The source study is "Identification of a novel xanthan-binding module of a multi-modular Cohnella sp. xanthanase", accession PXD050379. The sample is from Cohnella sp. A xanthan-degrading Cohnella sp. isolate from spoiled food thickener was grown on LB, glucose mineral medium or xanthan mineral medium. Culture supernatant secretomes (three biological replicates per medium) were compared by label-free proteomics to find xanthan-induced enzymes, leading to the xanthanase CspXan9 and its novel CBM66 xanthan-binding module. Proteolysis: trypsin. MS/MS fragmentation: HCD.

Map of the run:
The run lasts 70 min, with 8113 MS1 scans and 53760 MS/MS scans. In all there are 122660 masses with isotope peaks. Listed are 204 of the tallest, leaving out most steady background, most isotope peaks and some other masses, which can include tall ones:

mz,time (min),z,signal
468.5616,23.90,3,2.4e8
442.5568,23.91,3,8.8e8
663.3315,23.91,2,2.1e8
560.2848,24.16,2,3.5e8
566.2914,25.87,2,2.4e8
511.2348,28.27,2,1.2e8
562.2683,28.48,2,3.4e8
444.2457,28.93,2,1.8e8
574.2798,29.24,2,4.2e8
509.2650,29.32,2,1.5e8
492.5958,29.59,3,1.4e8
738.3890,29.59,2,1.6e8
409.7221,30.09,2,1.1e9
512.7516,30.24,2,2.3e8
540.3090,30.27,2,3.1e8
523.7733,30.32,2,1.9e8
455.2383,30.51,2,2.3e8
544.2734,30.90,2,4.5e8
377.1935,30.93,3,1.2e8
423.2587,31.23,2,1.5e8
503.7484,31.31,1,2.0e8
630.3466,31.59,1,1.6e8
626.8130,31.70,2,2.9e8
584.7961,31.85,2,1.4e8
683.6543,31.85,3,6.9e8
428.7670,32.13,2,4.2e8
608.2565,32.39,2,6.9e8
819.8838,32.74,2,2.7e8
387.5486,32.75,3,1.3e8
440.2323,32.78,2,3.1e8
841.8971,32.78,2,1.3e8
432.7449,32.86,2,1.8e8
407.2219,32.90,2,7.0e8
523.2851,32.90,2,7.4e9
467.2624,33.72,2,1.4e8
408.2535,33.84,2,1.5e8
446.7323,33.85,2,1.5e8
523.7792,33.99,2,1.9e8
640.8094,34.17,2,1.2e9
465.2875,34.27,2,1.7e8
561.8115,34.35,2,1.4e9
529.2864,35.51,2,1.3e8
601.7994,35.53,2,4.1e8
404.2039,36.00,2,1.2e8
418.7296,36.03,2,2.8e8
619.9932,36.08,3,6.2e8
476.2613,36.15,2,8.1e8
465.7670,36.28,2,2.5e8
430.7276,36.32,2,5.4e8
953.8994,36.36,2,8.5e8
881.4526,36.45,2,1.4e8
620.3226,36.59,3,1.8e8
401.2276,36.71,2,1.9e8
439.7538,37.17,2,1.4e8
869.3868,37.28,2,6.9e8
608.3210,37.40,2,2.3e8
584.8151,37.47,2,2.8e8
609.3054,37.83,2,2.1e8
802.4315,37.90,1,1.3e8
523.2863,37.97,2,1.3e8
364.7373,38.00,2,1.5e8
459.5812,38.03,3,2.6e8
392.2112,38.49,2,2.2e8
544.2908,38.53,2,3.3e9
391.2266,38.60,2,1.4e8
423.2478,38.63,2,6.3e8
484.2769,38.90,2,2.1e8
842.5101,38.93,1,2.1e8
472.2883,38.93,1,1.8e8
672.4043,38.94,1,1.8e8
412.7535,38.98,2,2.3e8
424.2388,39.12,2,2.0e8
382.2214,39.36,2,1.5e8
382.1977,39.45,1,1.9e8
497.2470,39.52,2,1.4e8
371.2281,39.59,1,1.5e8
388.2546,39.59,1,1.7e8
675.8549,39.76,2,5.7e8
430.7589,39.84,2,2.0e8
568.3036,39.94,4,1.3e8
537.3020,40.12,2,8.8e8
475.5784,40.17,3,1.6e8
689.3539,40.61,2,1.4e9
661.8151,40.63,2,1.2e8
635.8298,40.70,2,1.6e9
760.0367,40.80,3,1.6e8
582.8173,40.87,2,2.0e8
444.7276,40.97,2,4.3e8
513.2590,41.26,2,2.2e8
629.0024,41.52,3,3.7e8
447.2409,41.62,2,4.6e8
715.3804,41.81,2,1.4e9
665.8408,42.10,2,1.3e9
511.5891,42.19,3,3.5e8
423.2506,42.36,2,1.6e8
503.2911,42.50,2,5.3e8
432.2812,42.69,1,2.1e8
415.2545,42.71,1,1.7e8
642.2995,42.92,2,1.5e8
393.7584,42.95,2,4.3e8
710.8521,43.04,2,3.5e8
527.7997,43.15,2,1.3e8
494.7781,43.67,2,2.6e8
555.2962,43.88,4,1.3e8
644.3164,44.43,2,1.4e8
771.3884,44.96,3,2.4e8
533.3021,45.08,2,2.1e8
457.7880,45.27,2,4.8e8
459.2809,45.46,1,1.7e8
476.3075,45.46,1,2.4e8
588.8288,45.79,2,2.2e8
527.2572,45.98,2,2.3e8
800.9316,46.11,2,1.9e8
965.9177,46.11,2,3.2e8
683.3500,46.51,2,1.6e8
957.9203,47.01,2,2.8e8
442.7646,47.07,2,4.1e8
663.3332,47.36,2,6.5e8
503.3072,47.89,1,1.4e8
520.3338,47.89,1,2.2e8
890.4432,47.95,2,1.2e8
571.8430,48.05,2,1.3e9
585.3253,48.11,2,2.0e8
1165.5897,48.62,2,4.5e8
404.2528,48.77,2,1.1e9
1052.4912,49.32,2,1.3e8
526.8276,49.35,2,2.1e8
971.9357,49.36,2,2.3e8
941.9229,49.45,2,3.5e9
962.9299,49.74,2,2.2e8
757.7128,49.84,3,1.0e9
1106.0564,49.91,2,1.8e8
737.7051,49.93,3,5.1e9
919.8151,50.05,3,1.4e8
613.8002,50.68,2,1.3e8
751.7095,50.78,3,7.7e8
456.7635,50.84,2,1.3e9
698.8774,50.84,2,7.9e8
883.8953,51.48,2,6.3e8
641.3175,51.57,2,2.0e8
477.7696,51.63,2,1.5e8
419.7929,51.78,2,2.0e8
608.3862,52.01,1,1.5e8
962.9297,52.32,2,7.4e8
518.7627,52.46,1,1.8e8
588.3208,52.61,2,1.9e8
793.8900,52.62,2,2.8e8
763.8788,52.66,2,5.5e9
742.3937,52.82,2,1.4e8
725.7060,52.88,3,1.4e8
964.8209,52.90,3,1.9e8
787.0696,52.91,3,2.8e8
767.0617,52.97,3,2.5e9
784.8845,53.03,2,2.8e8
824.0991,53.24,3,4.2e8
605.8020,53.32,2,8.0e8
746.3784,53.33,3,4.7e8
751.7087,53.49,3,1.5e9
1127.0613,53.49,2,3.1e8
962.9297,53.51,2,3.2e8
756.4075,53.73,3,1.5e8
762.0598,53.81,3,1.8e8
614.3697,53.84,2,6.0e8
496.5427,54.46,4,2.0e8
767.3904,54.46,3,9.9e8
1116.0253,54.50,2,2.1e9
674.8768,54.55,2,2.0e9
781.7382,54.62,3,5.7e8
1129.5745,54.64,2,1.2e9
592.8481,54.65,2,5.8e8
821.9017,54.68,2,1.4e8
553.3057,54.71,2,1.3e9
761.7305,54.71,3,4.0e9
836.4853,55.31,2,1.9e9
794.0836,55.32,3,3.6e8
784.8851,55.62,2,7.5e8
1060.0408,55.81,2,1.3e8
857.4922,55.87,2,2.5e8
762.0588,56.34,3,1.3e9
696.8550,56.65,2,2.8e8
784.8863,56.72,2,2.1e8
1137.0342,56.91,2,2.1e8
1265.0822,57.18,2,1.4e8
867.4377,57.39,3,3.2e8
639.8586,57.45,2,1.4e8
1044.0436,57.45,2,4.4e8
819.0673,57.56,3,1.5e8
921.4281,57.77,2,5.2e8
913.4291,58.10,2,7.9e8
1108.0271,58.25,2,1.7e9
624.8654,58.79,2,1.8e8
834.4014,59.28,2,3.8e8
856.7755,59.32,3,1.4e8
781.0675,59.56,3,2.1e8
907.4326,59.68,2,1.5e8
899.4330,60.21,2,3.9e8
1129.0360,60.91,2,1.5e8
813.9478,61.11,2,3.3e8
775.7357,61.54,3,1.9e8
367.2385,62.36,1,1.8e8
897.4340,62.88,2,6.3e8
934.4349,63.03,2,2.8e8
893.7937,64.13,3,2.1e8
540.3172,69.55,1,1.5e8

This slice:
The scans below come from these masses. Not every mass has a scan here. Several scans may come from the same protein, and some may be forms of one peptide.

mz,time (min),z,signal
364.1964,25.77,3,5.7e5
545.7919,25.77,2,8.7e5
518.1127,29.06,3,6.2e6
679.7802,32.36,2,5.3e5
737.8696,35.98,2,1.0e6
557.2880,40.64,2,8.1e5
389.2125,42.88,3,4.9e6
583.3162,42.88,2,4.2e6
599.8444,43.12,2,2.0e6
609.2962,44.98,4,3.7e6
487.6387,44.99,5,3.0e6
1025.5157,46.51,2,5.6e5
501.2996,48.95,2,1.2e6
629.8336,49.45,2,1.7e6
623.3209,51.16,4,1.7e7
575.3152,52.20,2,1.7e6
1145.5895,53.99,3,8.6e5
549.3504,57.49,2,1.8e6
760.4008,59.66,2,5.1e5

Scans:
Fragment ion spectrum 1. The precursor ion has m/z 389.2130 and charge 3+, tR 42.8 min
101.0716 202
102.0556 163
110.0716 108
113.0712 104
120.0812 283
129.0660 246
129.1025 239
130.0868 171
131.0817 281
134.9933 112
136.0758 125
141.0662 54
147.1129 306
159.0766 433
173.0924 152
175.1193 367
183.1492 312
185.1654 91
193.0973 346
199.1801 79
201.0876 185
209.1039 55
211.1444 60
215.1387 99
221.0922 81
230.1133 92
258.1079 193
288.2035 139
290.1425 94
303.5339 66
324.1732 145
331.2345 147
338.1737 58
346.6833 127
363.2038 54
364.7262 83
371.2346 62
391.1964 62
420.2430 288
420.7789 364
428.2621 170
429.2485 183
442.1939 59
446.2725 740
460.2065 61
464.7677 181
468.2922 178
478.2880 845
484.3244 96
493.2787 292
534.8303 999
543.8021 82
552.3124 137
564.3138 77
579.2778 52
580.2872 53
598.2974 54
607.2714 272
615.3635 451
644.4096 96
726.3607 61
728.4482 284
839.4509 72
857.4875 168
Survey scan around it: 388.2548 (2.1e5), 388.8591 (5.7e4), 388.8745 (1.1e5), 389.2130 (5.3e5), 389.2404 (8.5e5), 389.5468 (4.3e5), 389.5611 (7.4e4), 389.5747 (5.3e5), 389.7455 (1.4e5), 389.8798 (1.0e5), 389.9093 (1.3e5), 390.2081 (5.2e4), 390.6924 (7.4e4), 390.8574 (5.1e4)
Leading candidate: SEKDFLGTIR [confident, 99%]
Source protein: Sugar phosphate isomerase/epimerase (KB449_27810, A0ABT6TRC8, Cohnella hashimotonis)
Peak assignments:
- Imm-E, 102.0556
- Imm-F, 120.0812
- b3^2, 173.0924
- y1, 175.1193
- y2, 288.2035
- internal KDF, 391.1964
- y4-H2O, 428.2621
- y4-NH3, 429.2485
- b4-H2O, 442.1939
- y4, 446.2725
- b4, 460.2065
- a5, 579.2778
- b5, 607.2714

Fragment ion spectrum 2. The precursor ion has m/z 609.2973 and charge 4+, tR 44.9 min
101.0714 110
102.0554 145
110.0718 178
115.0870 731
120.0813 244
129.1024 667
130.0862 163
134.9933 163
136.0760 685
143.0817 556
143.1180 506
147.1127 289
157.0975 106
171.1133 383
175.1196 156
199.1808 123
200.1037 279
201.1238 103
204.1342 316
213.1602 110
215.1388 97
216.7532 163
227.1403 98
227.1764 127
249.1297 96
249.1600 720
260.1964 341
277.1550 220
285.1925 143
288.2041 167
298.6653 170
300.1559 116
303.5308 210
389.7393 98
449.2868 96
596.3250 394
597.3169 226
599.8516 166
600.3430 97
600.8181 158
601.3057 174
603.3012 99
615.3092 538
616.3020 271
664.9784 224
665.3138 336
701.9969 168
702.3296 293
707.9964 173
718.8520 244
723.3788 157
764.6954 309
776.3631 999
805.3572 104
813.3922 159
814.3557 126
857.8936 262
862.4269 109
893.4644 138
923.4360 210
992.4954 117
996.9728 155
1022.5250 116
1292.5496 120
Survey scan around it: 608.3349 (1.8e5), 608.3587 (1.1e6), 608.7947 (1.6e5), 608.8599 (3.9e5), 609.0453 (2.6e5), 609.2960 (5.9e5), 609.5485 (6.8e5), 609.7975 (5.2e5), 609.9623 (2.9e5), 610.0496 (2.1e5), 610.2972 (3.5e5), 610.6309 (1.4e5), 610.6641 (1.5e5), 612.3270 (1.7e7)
Leading candidate: AAGLEFGYHNHAFEFKPAQDGK [fairly confident, 90%]
Source protein: Sugar phosphate isomerase/epimerase (KB449_27810, A0ABT6TRC8, Cohnella hashimotonis)
Peak assignments:
- Imm-Q, 101.0714
- Imm-E, 102.0554
- Imm-H, 110.0718
- a2, 115.0870
- Imm-F, 120.0813
- y1-H2O, 129.1024
- y1-NH3, 130.0862
- Imm-Y, 136.0760
- b2, 143.0817
- y1, 147.1127
- b3, 200.1037
- y2, 204.1342
- internal GLE, 300.1559
- y6, 615.3092
- y17^3, 664.9784
- y17^3 isotope, 665.3138
- y18^3, 707.9964
- y20^3, 764.6954
- y14^2, 813.3922
- y16^2, 923.4360
- y17^2, 996.9728

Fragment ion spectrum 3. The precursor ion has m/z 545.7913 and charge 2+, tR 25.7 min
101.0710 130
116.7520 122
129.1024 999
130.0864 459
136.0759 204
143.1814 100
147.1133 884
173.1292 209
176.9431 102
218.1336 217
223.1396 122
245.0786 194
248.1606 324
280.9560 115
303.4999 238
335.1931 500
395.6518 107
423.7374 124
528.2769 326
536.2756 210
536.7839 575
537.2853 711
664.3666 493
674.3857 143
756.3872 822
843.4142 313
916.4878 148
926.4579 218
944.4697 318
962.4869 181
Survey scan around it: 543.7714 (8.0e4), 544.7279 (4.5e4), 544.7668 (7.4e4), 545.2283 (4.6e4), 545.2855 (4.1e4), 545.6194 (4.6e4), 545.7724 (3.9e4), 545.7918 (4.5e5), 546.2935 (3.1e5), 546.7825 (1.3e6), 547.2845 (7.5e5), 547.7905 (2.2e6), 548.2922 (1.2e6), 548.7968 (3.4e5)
Leading candidate: IREELDSTK [confident, 98%]
Source protein: ATP-dependent protease ATP-binding subunit ClpC (clpC, A0ABT6T926, Cohnella hashimotonis)
Peak assignments:
- y1-H2O, 129.1024
- y1-NH3, 130.0864
- y1, 147.1133
- y2, 248.1606
- y3, 335.1931
- b4, 528.2769
- prec-H2O^2, 536.7839
- prec-H2O^2 isotope, 537.2853
- b6, 756.3872
- b7, 843.4142
- b8-H2O, 926.4579
- b8, 944.4697

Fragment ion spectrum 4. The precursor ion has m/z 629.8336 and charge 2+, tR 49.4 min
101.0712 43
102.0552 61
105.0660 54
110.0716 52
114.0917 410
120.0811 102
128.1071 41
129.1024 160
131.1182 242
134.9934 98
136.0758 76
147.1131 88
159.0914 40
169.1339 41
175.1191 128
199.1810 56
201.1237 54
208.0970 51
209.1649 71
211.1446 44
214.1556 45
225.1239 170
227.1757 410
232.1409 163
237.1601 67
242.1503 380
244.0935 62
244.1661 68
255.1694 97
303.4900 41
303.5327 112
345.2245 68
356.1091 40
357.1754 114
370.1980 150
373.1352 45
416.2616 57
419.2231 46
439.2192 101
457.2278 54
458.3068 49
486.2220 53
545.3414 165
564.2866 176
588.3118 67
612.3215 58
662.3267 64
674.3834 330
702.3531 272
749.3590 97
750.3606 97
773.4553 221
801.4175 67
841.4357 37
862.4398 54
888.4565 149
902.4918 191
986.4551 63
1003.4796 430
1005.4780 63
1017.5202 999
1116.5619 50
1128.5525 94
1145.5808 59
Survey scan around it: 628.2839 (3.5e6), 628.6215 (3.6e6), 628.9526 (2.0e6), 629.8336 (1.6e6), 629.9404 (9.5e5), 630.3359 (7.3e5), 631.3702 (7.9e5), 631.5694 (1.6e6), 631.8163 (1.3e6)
Leading candidate: IQDEVESLIGR [confident, 99%]
Source protein: ATP-dependent protease ATP-binding subunit ClpC (clpC, A0ABT6T926, Cohnella hashimotonis)
Peak assignments:
- Imm-Q, 101.0712
- Imm-E, 102.0552
- y1, 175.1191
- internal LI-CO, 199.1810
- internal SL, 201.1237
- a2, 214.1556
- b2-NH3, 225.1239
- internal LI, 227.1757
- y2, 232.1409
- b2, 242.1503
- internal QD, 244.0935
- y3, 345.2245
- b3, 357.1754
- internal QDE, 373.1352
- y4, 458.3068
- b4, 486.2220
- y5, 545.3414
- y10-H2O^2, 564.2866
- y6, 674.3834
- y7, 773.4553
- y8, 902.4918
- y9, 1017.5202
- y10-NH3, 1128.5525
- y10, 1145.5808

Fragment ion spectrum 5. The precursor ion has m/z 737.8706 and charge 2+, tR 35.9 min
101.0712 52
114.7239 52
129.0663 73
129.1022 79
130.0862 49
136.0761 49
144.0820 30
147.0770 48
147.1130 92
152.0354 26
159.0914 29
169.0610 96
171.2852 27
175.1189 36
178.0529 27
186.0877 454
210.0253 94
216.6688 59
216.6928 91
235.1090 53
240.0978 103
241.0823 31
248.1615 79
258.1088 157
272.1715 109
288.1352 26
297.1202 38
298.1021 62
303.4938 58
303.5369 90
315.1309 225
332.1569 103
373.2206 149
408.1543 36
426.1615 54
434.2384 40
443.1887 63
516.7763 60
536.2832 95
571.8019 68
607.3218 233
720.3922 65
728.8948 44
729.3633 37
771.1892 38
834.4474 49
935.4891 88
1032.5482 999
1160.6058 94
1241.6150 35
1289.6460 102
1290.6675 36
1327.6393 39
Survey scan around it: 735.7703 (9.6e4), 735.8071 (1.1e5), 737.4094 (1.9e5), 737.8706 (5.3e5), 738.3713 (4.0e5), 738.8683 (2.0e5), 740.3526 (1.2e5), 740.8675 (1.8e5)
Leading candidate: GQEQPTNIAYTPR [confident, 99%]
Source protein: ATP-dependent protease ATP-binding subunit ClpC (clpC, A0ABT6T926, Cohnella hashimotonis)
Peak assignments:
- Imm-Q, 101.0712
- Imm-Y, 136.0761
- b2-NH3, 169.0610
- y1, 175.1189
- b2, 186.0877
- internal AY, 235.1090
- internal QE-H2O, 240.0978
- internal QE, 258.1088
- y2, 272.1715
- b3-H2O, 297.1202
- b3-NH3, 298.1021
- b3, 315.1309
- y3, 373.2206
- b4-NH3, 426.1615
- b4, 443.1887
- y9^2, 516.7763
- y4, 536.2832
- y10-H2O^2, 571.8019
- y5, 607.3218
- prec-NH3^2, 729.3633
- y7, 834.4474
- y8, 935.4891
- y9, 1032.5482
- y10, 1160.6058
- y11, 1289.6460

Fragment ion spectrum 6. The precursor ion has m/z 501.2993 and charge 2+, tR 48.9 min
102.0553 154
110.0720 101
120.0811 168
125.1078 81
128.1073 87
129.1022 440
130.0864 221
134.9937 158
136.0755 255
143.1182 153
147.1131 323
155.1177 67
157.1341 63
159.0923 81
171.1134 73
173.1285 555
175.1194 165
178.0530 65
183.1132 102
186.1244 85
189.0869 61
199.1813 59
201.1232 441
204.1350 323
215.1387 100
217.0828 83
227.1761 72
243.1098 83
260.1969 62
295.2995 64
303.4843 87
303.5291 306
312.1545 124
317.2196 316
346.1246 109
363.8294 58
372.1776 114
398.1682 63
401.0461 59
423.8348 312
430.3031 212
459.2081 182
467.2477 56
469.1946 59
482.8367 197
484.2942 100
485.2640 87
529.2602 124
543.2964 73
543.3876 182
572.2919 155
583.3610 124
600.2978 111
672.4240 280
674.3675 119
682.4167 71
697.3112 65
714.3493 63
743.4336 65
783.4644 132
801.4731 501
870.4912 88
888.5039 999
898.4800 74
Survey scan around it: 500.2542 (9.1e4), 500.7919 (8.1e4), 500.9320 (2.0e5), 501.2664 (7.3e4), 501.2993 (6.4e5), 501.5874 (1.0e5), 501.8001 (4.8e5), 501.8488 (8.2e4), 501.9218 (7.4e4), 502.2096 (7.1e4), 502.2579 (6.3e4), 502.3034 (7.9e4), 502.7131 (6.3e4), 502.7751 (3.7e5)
Leading candidate: LSEELLLGK [confident, 99%]
Source protein: ATP-dependent protease ATP-binding subunit ClpC (clpC, A0ABT6T926, Cohnella hashimotonis)
Peak assignments:
- Imm-E, 102.0553
- y1-H2O, 129.1022
- y1-NH3, 130.0864
- internal LG-CO, 143.1182
- y1, 147.1131
- internal LG, 171.1134
- a2, 173.1285
- b2-H2O, 183.1132
- y2-H2O, 186.1244
- internal SE-CO, 189.0869
- internal LL-CO, 199.1813
- b2, 201.1232
- y2, 204.1350
- internal SE, 217.0828
- internal LL, 227.1761
- b3-H2O, 312.1545
- y3, 317.2196
- internal SEE, 346.1246
- internal EEL, 372.1776
- y4, 430.3031
- b4, 459.2081
- internal EELL, 485.2640
- y5, 543.3876
- b5, 572.2919
- y6, 672.4240
- y7-H2O, 783.4644
- y7, 801.4731
- y8-H2O, 870.4912
- y8, 888.5039

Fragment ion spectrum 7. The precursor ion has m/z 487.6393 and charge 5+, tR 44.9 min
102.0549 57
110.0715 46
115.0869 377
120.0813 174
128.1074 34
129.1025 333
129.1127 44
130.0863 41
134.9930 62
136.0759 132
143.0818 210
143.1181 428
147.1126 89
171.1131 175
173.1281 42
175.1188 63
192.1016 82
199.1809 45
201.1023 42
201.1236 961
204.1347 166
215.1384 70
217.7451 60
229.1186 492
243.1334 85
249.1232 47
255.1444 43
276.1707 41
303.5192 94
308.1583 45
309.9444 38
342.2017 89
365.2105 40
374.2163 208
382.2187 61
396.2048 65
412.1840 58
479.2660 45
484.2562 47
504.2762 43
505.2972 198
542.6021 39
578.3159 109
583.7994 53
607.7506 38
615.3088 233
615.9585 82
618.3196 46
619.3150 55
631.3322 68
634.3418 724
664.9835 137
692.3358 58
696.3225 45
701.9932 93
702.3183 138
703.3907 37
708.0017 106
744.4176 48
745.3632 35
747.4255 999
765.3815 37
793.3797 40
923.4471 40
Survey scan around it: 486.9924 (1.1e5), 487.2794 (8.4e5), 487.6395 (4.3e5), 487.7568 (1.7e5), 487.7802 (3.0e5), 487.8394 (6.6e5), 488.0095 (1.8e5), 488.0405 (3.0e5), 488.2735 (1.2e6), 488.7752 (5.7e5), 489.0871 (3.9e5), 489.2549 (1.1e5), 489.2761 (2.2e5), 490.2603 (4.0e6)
The same neutral mass as scan 2, in a different charge state and at about the same time. Shared peaks include scan 2's b2, y1, y2, y6, y16^2, y17^3 and y18^3.
Leading candidate: AAGLEFGYHNHAFEFKPAQDGK [fairly confident, 90%]
Source protein: Sugar phosphate isomerase/epimerase (KB449_27810, A0ABT6TRC8, Cohnella hashimotonis)
Peak assignments:
- Imm-E, 102.0549
- Imm-H, 110.0715
- a2, 115.0869
- Imm-F, 120.0813
- y1-H2O, 129.1025
- y1-NH3, 130.0863
- Imm-Y, 136.0759
- b2, 143.0818
- y1, 147.1126
- y2, 204.1347
- y6^2, 308.1583
- internal PAQD, 412.1840
- y14^3, 542.6021
- y10^2, 583.7994
- y6, 615.3088
- y16^3, 615.9585
- y11^2, 619.3150
- y17^3, 664.9835
- y18^3, 708.0017
- y16^2, 923.4471
Likely also present: DLIESTGLK, charge 2, m/z 488.27; its peaks: b2 229.1186, b3 342.2017, y5 505.2972, y6 634.3418, y7 747.4255

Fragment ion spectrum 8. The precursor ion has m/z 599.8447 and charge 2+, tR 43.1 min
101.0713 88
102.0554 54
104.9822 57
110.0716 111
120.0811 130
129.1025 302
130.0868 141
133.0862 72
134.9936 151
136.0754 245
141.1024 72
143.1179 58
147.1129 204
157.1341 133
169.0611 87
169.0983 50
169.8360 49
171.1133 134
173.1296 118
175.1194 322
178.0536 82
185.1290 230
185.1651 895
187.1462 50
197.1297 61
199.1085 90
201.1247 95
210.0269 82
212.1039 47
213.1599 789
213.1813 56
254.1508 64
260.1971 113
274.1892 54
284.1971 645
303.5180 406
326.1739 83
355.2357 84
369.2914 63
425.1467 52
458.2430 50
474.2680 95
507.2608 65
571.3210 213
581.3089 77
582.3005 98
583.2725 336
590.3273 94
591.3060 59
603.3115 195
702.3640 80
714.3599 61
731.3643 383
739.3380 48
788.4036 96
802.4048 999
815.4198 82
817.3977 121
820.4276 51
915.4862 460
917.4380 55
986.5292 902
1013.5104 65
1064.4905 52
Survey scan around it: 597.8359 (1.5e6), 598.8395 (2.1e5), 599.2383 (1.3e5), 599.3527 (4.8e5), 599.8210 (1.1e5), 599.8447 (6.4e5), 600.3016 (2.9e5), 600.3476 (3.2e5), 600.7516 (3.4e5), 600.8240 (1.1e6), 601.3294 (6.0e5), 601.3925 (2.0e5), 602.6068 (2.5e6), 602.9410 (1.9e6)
Leading candidate: VLALAQEEAVR [confident, 99%]
Source protein: ATP-dependent protease ATP-binding subunit ClpC (clpC, A0ABT6T926, Cohnella hashimotonis)
Peak assignments:
- Imm-Q, 101.0713
- Imm-E, 102.0554
- internal AV-CO, 143.1179
- internal LA-CO, 157.1341
- internal AV, 171.1133
- y1, 175.1194
- internal LA, 185.1290
- a2, 185.1651
- b2, 213.1599
- y2, 274.1892
- b3, 284.1971
- y8^2, 458.2430
- y4, 474.2680
- y5, 603.3115
- y6, 731.3643
- y7, 802.4048
- y8, 915.4862
- y9, 986.5292

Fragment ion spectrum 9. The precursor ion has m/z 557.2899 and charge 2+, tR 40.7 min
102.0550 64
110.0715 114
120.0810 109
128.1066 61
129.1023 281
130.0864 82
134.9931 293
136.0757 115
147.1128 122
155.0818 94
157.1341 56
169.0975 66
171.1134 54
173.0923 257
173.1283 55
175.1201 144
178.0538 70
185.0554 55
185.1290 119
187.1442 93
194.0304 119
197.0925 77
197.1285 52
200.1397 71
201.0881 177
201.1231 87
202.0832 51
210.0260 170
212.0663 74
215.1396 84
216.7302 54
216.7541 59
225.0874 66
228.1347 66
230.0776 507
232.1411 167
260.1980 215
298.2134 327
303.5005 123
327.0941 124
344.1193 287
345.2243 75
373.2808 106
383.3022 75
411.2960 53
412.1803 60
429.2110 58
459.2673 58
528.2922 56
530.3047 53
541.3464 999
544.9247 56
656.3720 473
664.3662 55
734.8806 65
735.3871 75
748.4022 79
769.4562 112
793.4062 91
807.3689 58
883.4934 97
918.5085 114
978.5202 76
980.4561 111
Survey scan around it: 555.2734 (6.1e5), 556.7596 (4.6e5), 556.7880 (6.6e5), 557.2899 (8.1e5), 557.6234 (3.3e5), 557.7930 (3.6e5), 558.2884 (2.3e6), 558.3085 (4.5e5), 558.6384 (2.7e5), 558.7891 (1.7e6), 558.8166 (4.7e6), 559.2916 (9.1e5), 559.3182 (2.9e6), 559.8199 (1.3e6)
Leading candidate: DNNIDPVIGR with an M+1 precursor [confident, 99%]
Source protein: ATP-dependent protease ATP-binding subunit ClpC (clpC, A0ABT6T926, Cohnella hashimotonis)
Peak assignments:
- y1, 175.1201
- a2, 202.0832
- b2-H2O, 212.0663
- b2, 230.0776
- y2, 232.1411
- b3-NH3, 327.0941
- b3, 344.1193
- y3, 345.2243
- y5, 541.3464
- y6, 656.3720
- y7, 769.4562
- y8, 883.4934

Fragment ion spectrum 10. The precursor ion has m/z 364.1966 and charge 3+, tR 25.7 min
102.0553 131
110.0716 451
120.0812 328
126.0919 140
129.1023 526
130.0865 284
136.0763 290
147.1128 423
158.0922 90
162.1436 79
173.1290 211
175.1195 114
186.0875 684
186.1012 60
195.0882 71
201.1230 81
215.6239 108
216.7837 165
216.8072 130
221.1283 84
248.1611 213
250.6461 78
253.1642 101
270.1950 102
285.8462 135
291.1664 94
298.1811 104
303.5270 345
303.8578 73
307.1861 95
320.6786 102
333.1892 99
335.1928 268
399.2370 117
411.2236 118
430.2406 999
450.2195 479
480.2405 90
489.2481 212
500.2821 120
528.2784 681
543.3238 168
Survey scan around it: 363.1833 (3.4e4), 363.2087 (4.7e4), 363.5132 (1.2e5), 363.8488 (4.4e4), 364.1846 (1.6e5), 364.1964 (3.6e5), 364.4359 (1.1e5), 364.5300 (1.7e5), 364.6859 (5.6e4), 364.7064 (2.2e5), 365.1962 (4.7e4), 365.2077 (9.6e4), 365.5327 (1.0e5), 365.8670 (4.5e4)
Same neutral mass as scan 3, at another charge and at about the same time. The peaks in common include scan 3's b4, y1, y2 and y3.
Leading candidate: IREELDSTK [confident, 99%]
Source protein: ATP-dependent protease ATP-binding subunit ClpC (clpC, A0ABT6T926, Cohnella hashimotonis)
Peak assignments:
- Imm-E, 102.0553
- y1-H2O, 129.1023
- y1-NH3, 130.0865
- y1, 147.1128
- y2, 248.1611
- b2-NH3, 253.1642
- b2, 270.1950
- y3, 335.1928
- b3, 399.2370
- y4, 450.2195
- y8-H2O^2, 480.2405
- y8^2, 489.2481
- a4, 500.2821
- b4, 528.2784

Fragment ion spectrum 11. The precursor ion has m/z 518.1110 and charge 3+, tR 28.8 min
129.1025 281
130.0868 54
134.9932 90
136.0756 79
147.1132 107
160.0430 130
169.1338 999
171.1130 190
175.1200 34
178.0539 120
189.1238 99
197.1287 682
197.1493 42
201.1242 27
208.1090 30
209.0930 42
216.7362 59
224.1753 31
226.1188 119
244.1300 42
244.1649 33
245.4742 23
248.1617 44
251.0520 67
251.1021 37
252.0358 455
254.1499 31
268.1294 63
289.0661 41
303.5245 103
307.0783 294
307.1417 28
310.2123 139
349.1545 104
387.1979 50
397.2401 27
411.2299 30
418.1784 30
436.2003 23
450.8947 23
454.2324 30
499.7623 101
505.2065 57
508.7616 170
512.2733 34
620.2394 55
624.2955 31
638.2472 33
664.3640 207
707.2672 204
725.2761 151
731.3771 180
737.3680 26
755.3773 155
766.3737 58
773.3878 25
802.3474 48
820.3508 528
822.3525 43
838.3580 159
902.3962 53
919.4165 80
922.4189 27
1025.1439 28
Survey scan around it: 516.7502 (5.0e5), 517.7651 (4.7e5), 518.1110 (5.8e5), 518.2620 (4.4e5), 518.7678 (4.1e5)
Leading candidate: no reliable match

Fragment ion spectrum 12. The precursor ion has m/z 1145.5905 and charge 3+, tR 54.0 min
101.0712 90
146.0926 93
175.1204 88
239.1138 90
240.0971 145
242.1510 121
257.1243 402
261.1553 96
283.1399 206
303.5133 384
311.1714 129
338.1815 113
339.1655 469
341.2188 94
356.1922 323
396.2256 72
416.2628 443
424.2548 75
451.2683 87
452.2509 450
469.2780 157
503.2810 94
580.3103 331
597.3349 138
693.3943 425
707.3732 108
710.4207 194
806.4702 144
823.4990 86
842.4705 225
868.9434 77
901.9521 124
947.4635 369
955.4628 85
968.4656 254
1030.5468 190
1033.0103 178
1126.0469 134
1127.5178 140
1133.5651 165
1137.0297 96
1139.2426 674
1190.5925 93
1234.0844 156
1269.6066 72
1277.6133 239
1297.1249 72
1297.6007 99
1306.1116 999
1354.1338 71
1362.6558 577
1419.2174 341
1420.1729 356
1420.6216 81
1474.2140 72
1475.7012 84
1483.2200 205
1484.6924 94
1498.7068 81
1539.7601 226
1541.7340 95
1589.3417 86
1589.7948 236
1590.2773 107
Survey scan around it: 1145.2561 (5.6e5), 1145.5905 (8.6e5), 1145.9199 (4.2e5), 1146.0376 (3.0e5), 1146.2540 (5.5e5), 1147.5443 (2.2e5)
Leading candidate: QQVLQLLGSSESVSQNHGPSNNVSTPTLDGLAR with an M+1 precursor [fairly confident, 90%]
Source protein: ATP-dependent protease ATP-binding subunit ClpC (clpC, A0ABT6T926, Cohnella hashimotonis)
Peak assignments:
- a1, 101.0712
- y1, 175.1204
- b2-H2O, 239.1138
- b2-NH3, 240.0971
- internal LQ, 242.1510
- b2, 257.1243
- b3-H2O, 338.1815
- b3-NH3, 339.1655
- internal QVL, 341.2188
- b3, 356.1922
- y4, 416.2628
- b4-H2O, 451.2683
- b4-NH3, 452.2509
- b4, 469.2780
- b5-NH3, 580.3103
- b5, 597.3349
- b6-NH3, 693.3943
- b6, 710.4207
- b7-NH3, 806.4702
- b7, 823.4990
- y8, 842.4705
- y10, 1030.5468
- y20^2, 1033.0103
- y22^2, 1126.0469
- prec-H2O^3, 1139.2426
- y23^2, 1190.5925
- y24^2, 1234.0844
- y25^2, 1277.6133
- y26-H2O^2, 1297.1249
- y26-NH3^2, 1297.6007
- y26^2, 1306.1116
- y27-NH3^2, 1354.1338
- y27^2, 1362.6558
- y28^2, 1419.2174
- y29-H2O^2, 1474.2140
- y29^2, 1483.2200
- y30^2, 1539.7601
- y31^2, 1589.3417

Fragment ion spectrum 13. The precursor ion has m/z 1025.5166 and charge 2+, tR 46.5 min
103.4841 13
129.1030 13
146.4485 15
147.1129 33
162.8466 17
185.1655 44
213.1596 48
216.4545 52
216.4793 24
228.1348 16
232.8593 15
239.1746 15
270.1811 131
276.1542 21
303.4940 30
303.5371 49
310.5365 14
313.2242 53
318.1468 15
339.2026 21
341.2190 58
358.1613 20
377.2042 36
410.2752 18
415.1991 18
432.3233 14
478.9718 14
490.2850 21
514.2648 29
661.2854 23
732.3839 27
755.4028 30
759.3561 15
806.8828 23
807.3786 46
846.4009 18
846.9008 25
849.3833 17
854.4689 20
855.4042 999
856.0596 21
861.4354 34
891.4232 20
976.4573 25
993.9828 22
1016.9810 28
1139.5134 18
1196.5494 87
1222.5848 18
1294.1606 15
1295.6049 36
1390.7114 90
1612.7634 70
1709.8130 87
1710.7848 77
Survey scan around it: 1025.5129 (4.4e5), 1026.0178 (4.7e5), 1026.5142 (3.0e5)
Leading candidate: LVGAPPGYVGYDEGGQLTEK [confident, 99%]
Source protein: ATP-dependent protease ATP-binding subunit ClpC (clpC, A0ABT6T926, Cohnella hashimotonis)
Peak assignments:
- y1-H2O, 129.1030
- y1, 147.1129
- a2, 185.1655
- b2, 213.1596
- internal VGA, 228.1348
- b3, 270.1811
- y2, 276.1542
- a4, 313.2242
- internal PGY, 318.1468
- b4, 341.2190
- y3, 377.2042
- internal PPGY, 415.1991
- y4, 490.2850
- internal PPGYV, 514.2648
- y7, 732.3839
- b8, 755.4028
- y15^2, 806.8828
- y16-H2O^2, 846.4009
- y16-NH3^2, 846.9008
- b9, 854.4689
- y16^2, 855.4042
- y8, 861.4354
- y9, 976.4573
- prec-NH3^2, 1016.9810
- y10, 1139.5134
- y11, 1196.5494
- y12, 1295.6049
- y15, 1612.7634
- y16, 1709.8130

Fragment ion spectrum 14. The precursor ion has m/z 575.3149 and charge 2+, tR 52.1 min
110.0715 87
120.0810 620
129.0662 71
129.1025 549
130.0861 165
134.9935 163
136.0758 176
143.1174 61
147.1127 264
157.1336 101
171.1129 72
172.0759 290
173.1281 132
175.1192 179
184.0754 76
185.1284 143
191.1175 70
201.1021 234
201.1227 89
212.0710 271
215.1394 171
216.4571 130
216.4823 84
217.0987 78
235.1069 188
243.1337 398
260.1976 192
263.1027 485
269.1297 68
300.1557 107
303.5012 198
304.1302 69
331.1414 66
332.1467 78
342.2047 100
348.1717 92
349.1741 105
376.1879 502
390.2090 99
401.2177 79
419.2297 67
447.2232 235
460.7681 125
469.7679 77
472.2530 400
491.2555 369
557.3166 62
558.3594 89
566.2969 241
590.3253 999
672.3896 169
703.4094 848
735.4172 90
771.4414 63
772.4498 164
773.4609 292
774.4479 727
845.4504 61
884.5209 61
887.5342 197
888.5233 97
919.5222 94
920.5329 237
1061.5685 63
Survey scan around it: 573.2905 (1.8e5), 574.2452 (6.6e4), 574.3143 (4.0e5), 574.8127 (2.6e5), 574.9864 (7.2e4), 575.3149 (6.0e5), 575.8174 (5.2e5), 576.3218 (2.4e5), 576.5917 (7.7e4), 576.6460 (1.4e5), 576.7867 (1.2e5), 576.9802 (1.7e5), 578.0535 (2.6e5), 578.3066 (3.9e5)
Leading candidate: FDLAIVTTNR [fairly confident, 90%]
Source protein: DUF3055 domain-containing protein (KB449_06715, A0ABT6TE88, Cohnella hashimotonis)
Peak assignments:
- Imm-F, 120.0810
- internal LA-CO, 157.1336
- internal VT-CO, 173.1281
- y1, 175.1192
- internal LA, 185.1284
- internal VT, 201.1227
- a2, 235.1069
- b2, 263.1027
- internal DLA, 300.1557
- b3, 376.1879
- y3, 390.2090
- a4, 419.2297
- b4, 447.2232
- y4, 491.2555
- y5, 590.3253
- y6, 703.4094
- y7, 774.4479
- y8, 887.5342

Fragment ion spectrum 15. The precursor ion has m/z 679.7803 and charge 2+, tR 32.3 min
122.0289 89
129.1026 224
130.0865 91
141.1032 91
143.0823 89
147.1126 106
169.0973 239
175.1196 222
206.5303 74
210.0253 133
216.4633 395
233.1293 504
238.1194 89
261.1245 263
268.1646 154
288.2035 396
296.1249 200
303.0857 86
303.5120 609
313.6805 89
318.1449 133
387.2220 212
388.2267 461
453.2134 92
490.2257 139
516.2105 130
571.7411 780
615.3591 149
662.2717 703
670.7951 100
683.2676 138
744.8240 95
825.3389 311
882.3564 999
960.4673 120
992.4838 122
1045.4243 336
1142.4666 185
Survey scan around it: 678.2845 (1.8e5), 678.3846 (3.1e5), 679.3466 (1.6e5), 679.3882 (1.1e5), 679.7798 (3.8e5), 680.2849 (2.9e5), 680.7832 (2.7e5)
Leading candidate: ESPYGYGDDAER [confident, 99%]
Source protein: Glycogen synthase (glgA, A0ABT6TF46, Cohnella hashimotonis)
Peak assignments:
- y1, 175.1196
- internal PY-CO, 233.1293
- internal PY, 261.1245
- b3-H2O, 296.1249
- internal PYG, 318.1449
- y4, 490.2257
- b5-H2O, 516.2105
- y10^2, 571.7411
- y6, 662.2717
- y7, 825.3389
- y8, 882.3564
- y9, 1045.4243
- y10, 1142.4666

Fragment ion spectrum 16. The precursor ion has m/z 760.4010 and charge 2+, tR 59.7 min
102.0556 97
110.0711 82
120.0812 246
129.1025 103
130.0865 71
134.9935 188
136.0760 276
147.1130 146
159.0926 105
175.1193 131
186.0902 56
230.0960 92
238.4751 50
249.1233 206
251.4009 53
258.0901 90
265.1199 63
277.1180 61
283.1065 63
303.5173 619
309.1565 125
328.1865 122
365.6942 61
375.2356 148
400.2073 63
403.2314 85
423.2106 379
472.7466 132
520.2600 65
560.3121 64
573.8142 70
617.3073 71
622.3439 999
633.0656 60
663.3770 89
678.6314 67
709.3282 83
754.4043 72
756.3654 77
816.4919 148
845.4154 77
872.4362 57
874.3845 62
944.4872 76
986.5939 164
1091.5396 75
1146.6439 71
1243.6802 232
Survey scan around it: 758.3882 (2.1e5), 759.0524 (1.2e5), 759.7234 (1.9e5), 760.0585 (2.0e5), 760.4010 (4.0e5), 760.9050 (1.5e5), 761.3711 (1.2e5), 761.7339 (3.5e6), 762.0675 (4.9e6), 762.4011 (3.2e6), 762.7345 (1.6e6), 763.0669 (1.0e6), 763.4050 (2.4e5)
Leading candidate: FEPC[Carbamidomethyl]GLSQLISLR [confident, 99%]
Source protein: Glycogen synthase (glgA, A0ABT6TF46, Cohnella hashimotonis)
Peak assignments:
- Imm-E, 102.0556
- Imm-F, 120.0812
- y1, 175.1193
- a2, 249.1233
- b2, 277.1180
- y3, 375.2356
- y10^2, 573.8142
- y11^2, 622.3439
- y7, 816.4919
- y9, 986.5939
- y10, 1146.6439
- y11, 1243.6802

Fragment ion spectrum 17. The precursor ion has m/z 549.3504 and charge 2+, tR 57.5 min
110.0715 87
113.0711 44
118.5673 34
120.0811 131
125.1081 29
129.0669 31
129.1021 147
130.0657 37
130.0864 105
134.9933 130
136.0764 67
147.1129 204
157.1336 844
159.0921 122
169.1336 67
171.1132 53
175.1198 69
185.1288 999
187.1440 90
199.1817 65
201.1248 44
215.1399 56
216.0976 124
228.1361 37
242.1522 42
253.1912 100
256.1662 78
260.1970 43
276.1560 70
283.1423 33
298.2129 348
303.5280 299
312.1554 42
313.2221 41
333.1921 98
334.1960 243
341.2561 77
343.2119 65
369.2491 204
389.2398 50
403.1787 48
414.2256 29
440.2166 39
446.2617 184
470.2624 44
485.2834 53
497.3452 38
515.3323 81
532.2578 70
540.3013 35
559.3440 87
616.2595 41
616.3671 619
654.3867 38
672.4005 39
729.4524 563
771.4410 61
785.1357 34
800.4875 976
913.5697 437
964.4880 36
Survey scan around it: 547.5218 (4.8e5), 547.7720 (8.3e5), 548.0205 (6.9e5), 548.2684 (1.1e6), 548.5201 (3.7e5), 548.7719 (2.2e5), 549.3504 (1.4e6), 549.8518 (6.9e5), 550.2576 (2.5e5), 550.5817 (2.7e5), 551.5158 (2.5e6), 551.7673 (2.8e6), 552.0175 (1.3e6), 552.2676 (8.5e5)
Leading candidate: ALIALGLGLEK [confident, 99%]
Source protein: ATP-dependent protease ATP-binding subunit ClpC (clpC, A0ABT6T926, Cohnella hashimotonis)
Peak assignments:
- y1-H2O, 129.1021
- y1-NH3, 130.0864
- y1, 147.1129
- a2, 157.1336
- internal LG, 171.1132
- b2, 185.1288
- internal GLG, 228.1361
- internal ALG, 242.1522
- y2, 276.1560
- b3, 298.2129
- a4, 341.2561
- b4, 369.2491
- y3, 389.2398
- y4, 446.2617
- y5, 559.3440
- y6, 616.3671
- y7, 729.4524
- y8, 800.4875
- y9, 913.5697

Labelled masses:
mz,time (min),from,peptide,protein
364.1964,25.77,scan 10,IREELDSTK,clpC
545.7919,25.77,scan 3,IREELDSTK,clpC
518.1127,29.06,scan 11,unlabelled,-
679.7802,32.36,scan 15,ESPYGYGDDAER,glgA
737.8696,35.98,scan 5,GQEQPTNIAYTPR,clpC
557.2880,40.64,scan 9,DNNIDPVIGR with an M+1 precursor,clpC
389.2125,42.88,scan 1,SEKDFLGTIR,Sugar phosphate isomerase/epimerase (A0ABT6TRC8)
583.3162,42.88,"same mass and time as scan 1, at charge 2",SEKDFLGTIR,Sugar phosphate isomerase/epimerase (A0ABT6TRC8)
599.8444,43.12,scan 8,VLALAQEEAVR,clpC
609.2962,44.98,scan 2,AAGLEFGYHNHAFEFKPAQDGK,Sugar phosphate isomerase/epimerase (A0ABT6TRC8)
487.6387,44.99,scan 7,AAGLEFGYHNHAFEFKPAQDGK,Sugar phosphate isomerase/epimerase (A0ABT6TRC8)
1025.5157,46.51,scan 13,LVGAPPGYVGYDEGGQLTEK,clpC
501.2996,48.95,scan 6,LSEELLLGK,clpC
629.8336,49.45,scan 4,IQDEVESLIGR,clpC
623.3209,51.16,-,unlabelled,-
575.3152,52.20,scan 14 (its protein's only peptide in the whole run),FDLAIVTTNR,DUF3055 domain-containing protein (A0ABT6TE88) (rests on one peptide)
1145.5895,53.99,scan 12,QQVLQLLGSSESVSQNHGPSNNVSTPTLDGLAR with an M+1 precursor,clpC
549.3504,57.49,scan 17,ALIALGLGLEK,clpC
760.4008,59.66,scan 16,FEPC[Carbamidomethyl]GLSQLISLR,glgA

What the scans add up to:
- Scans 1, 2 and 7: 2 peptides of Sugar phosphate isomerase/epimerase (KB449_27810, A0ABT6TRC8, Cohnella hashimotonis). These scans cover residues 17-26 and 126-147 of its 256 residues.
- Scans 3, 4, 5, 6, 8, 9, 10, 12, 13 and 17: 9 peptides of ATP-dependent protease ATP-binding subunit ClpC (clpC, A0ABT6T926, Cohnella hashimotonis). These scans cover residues 13-23, 49-83, 136-168, 176-185, 449-457, 586-605 and 778-786 of its 822 residues.
- Scans 15 and 16: 2 peptides of Glycogen synthase (glgA, A0ABT6TF46, Cohnella hashimotonis). These scans cover residues 96-107 and 376-388 of its 476 residues.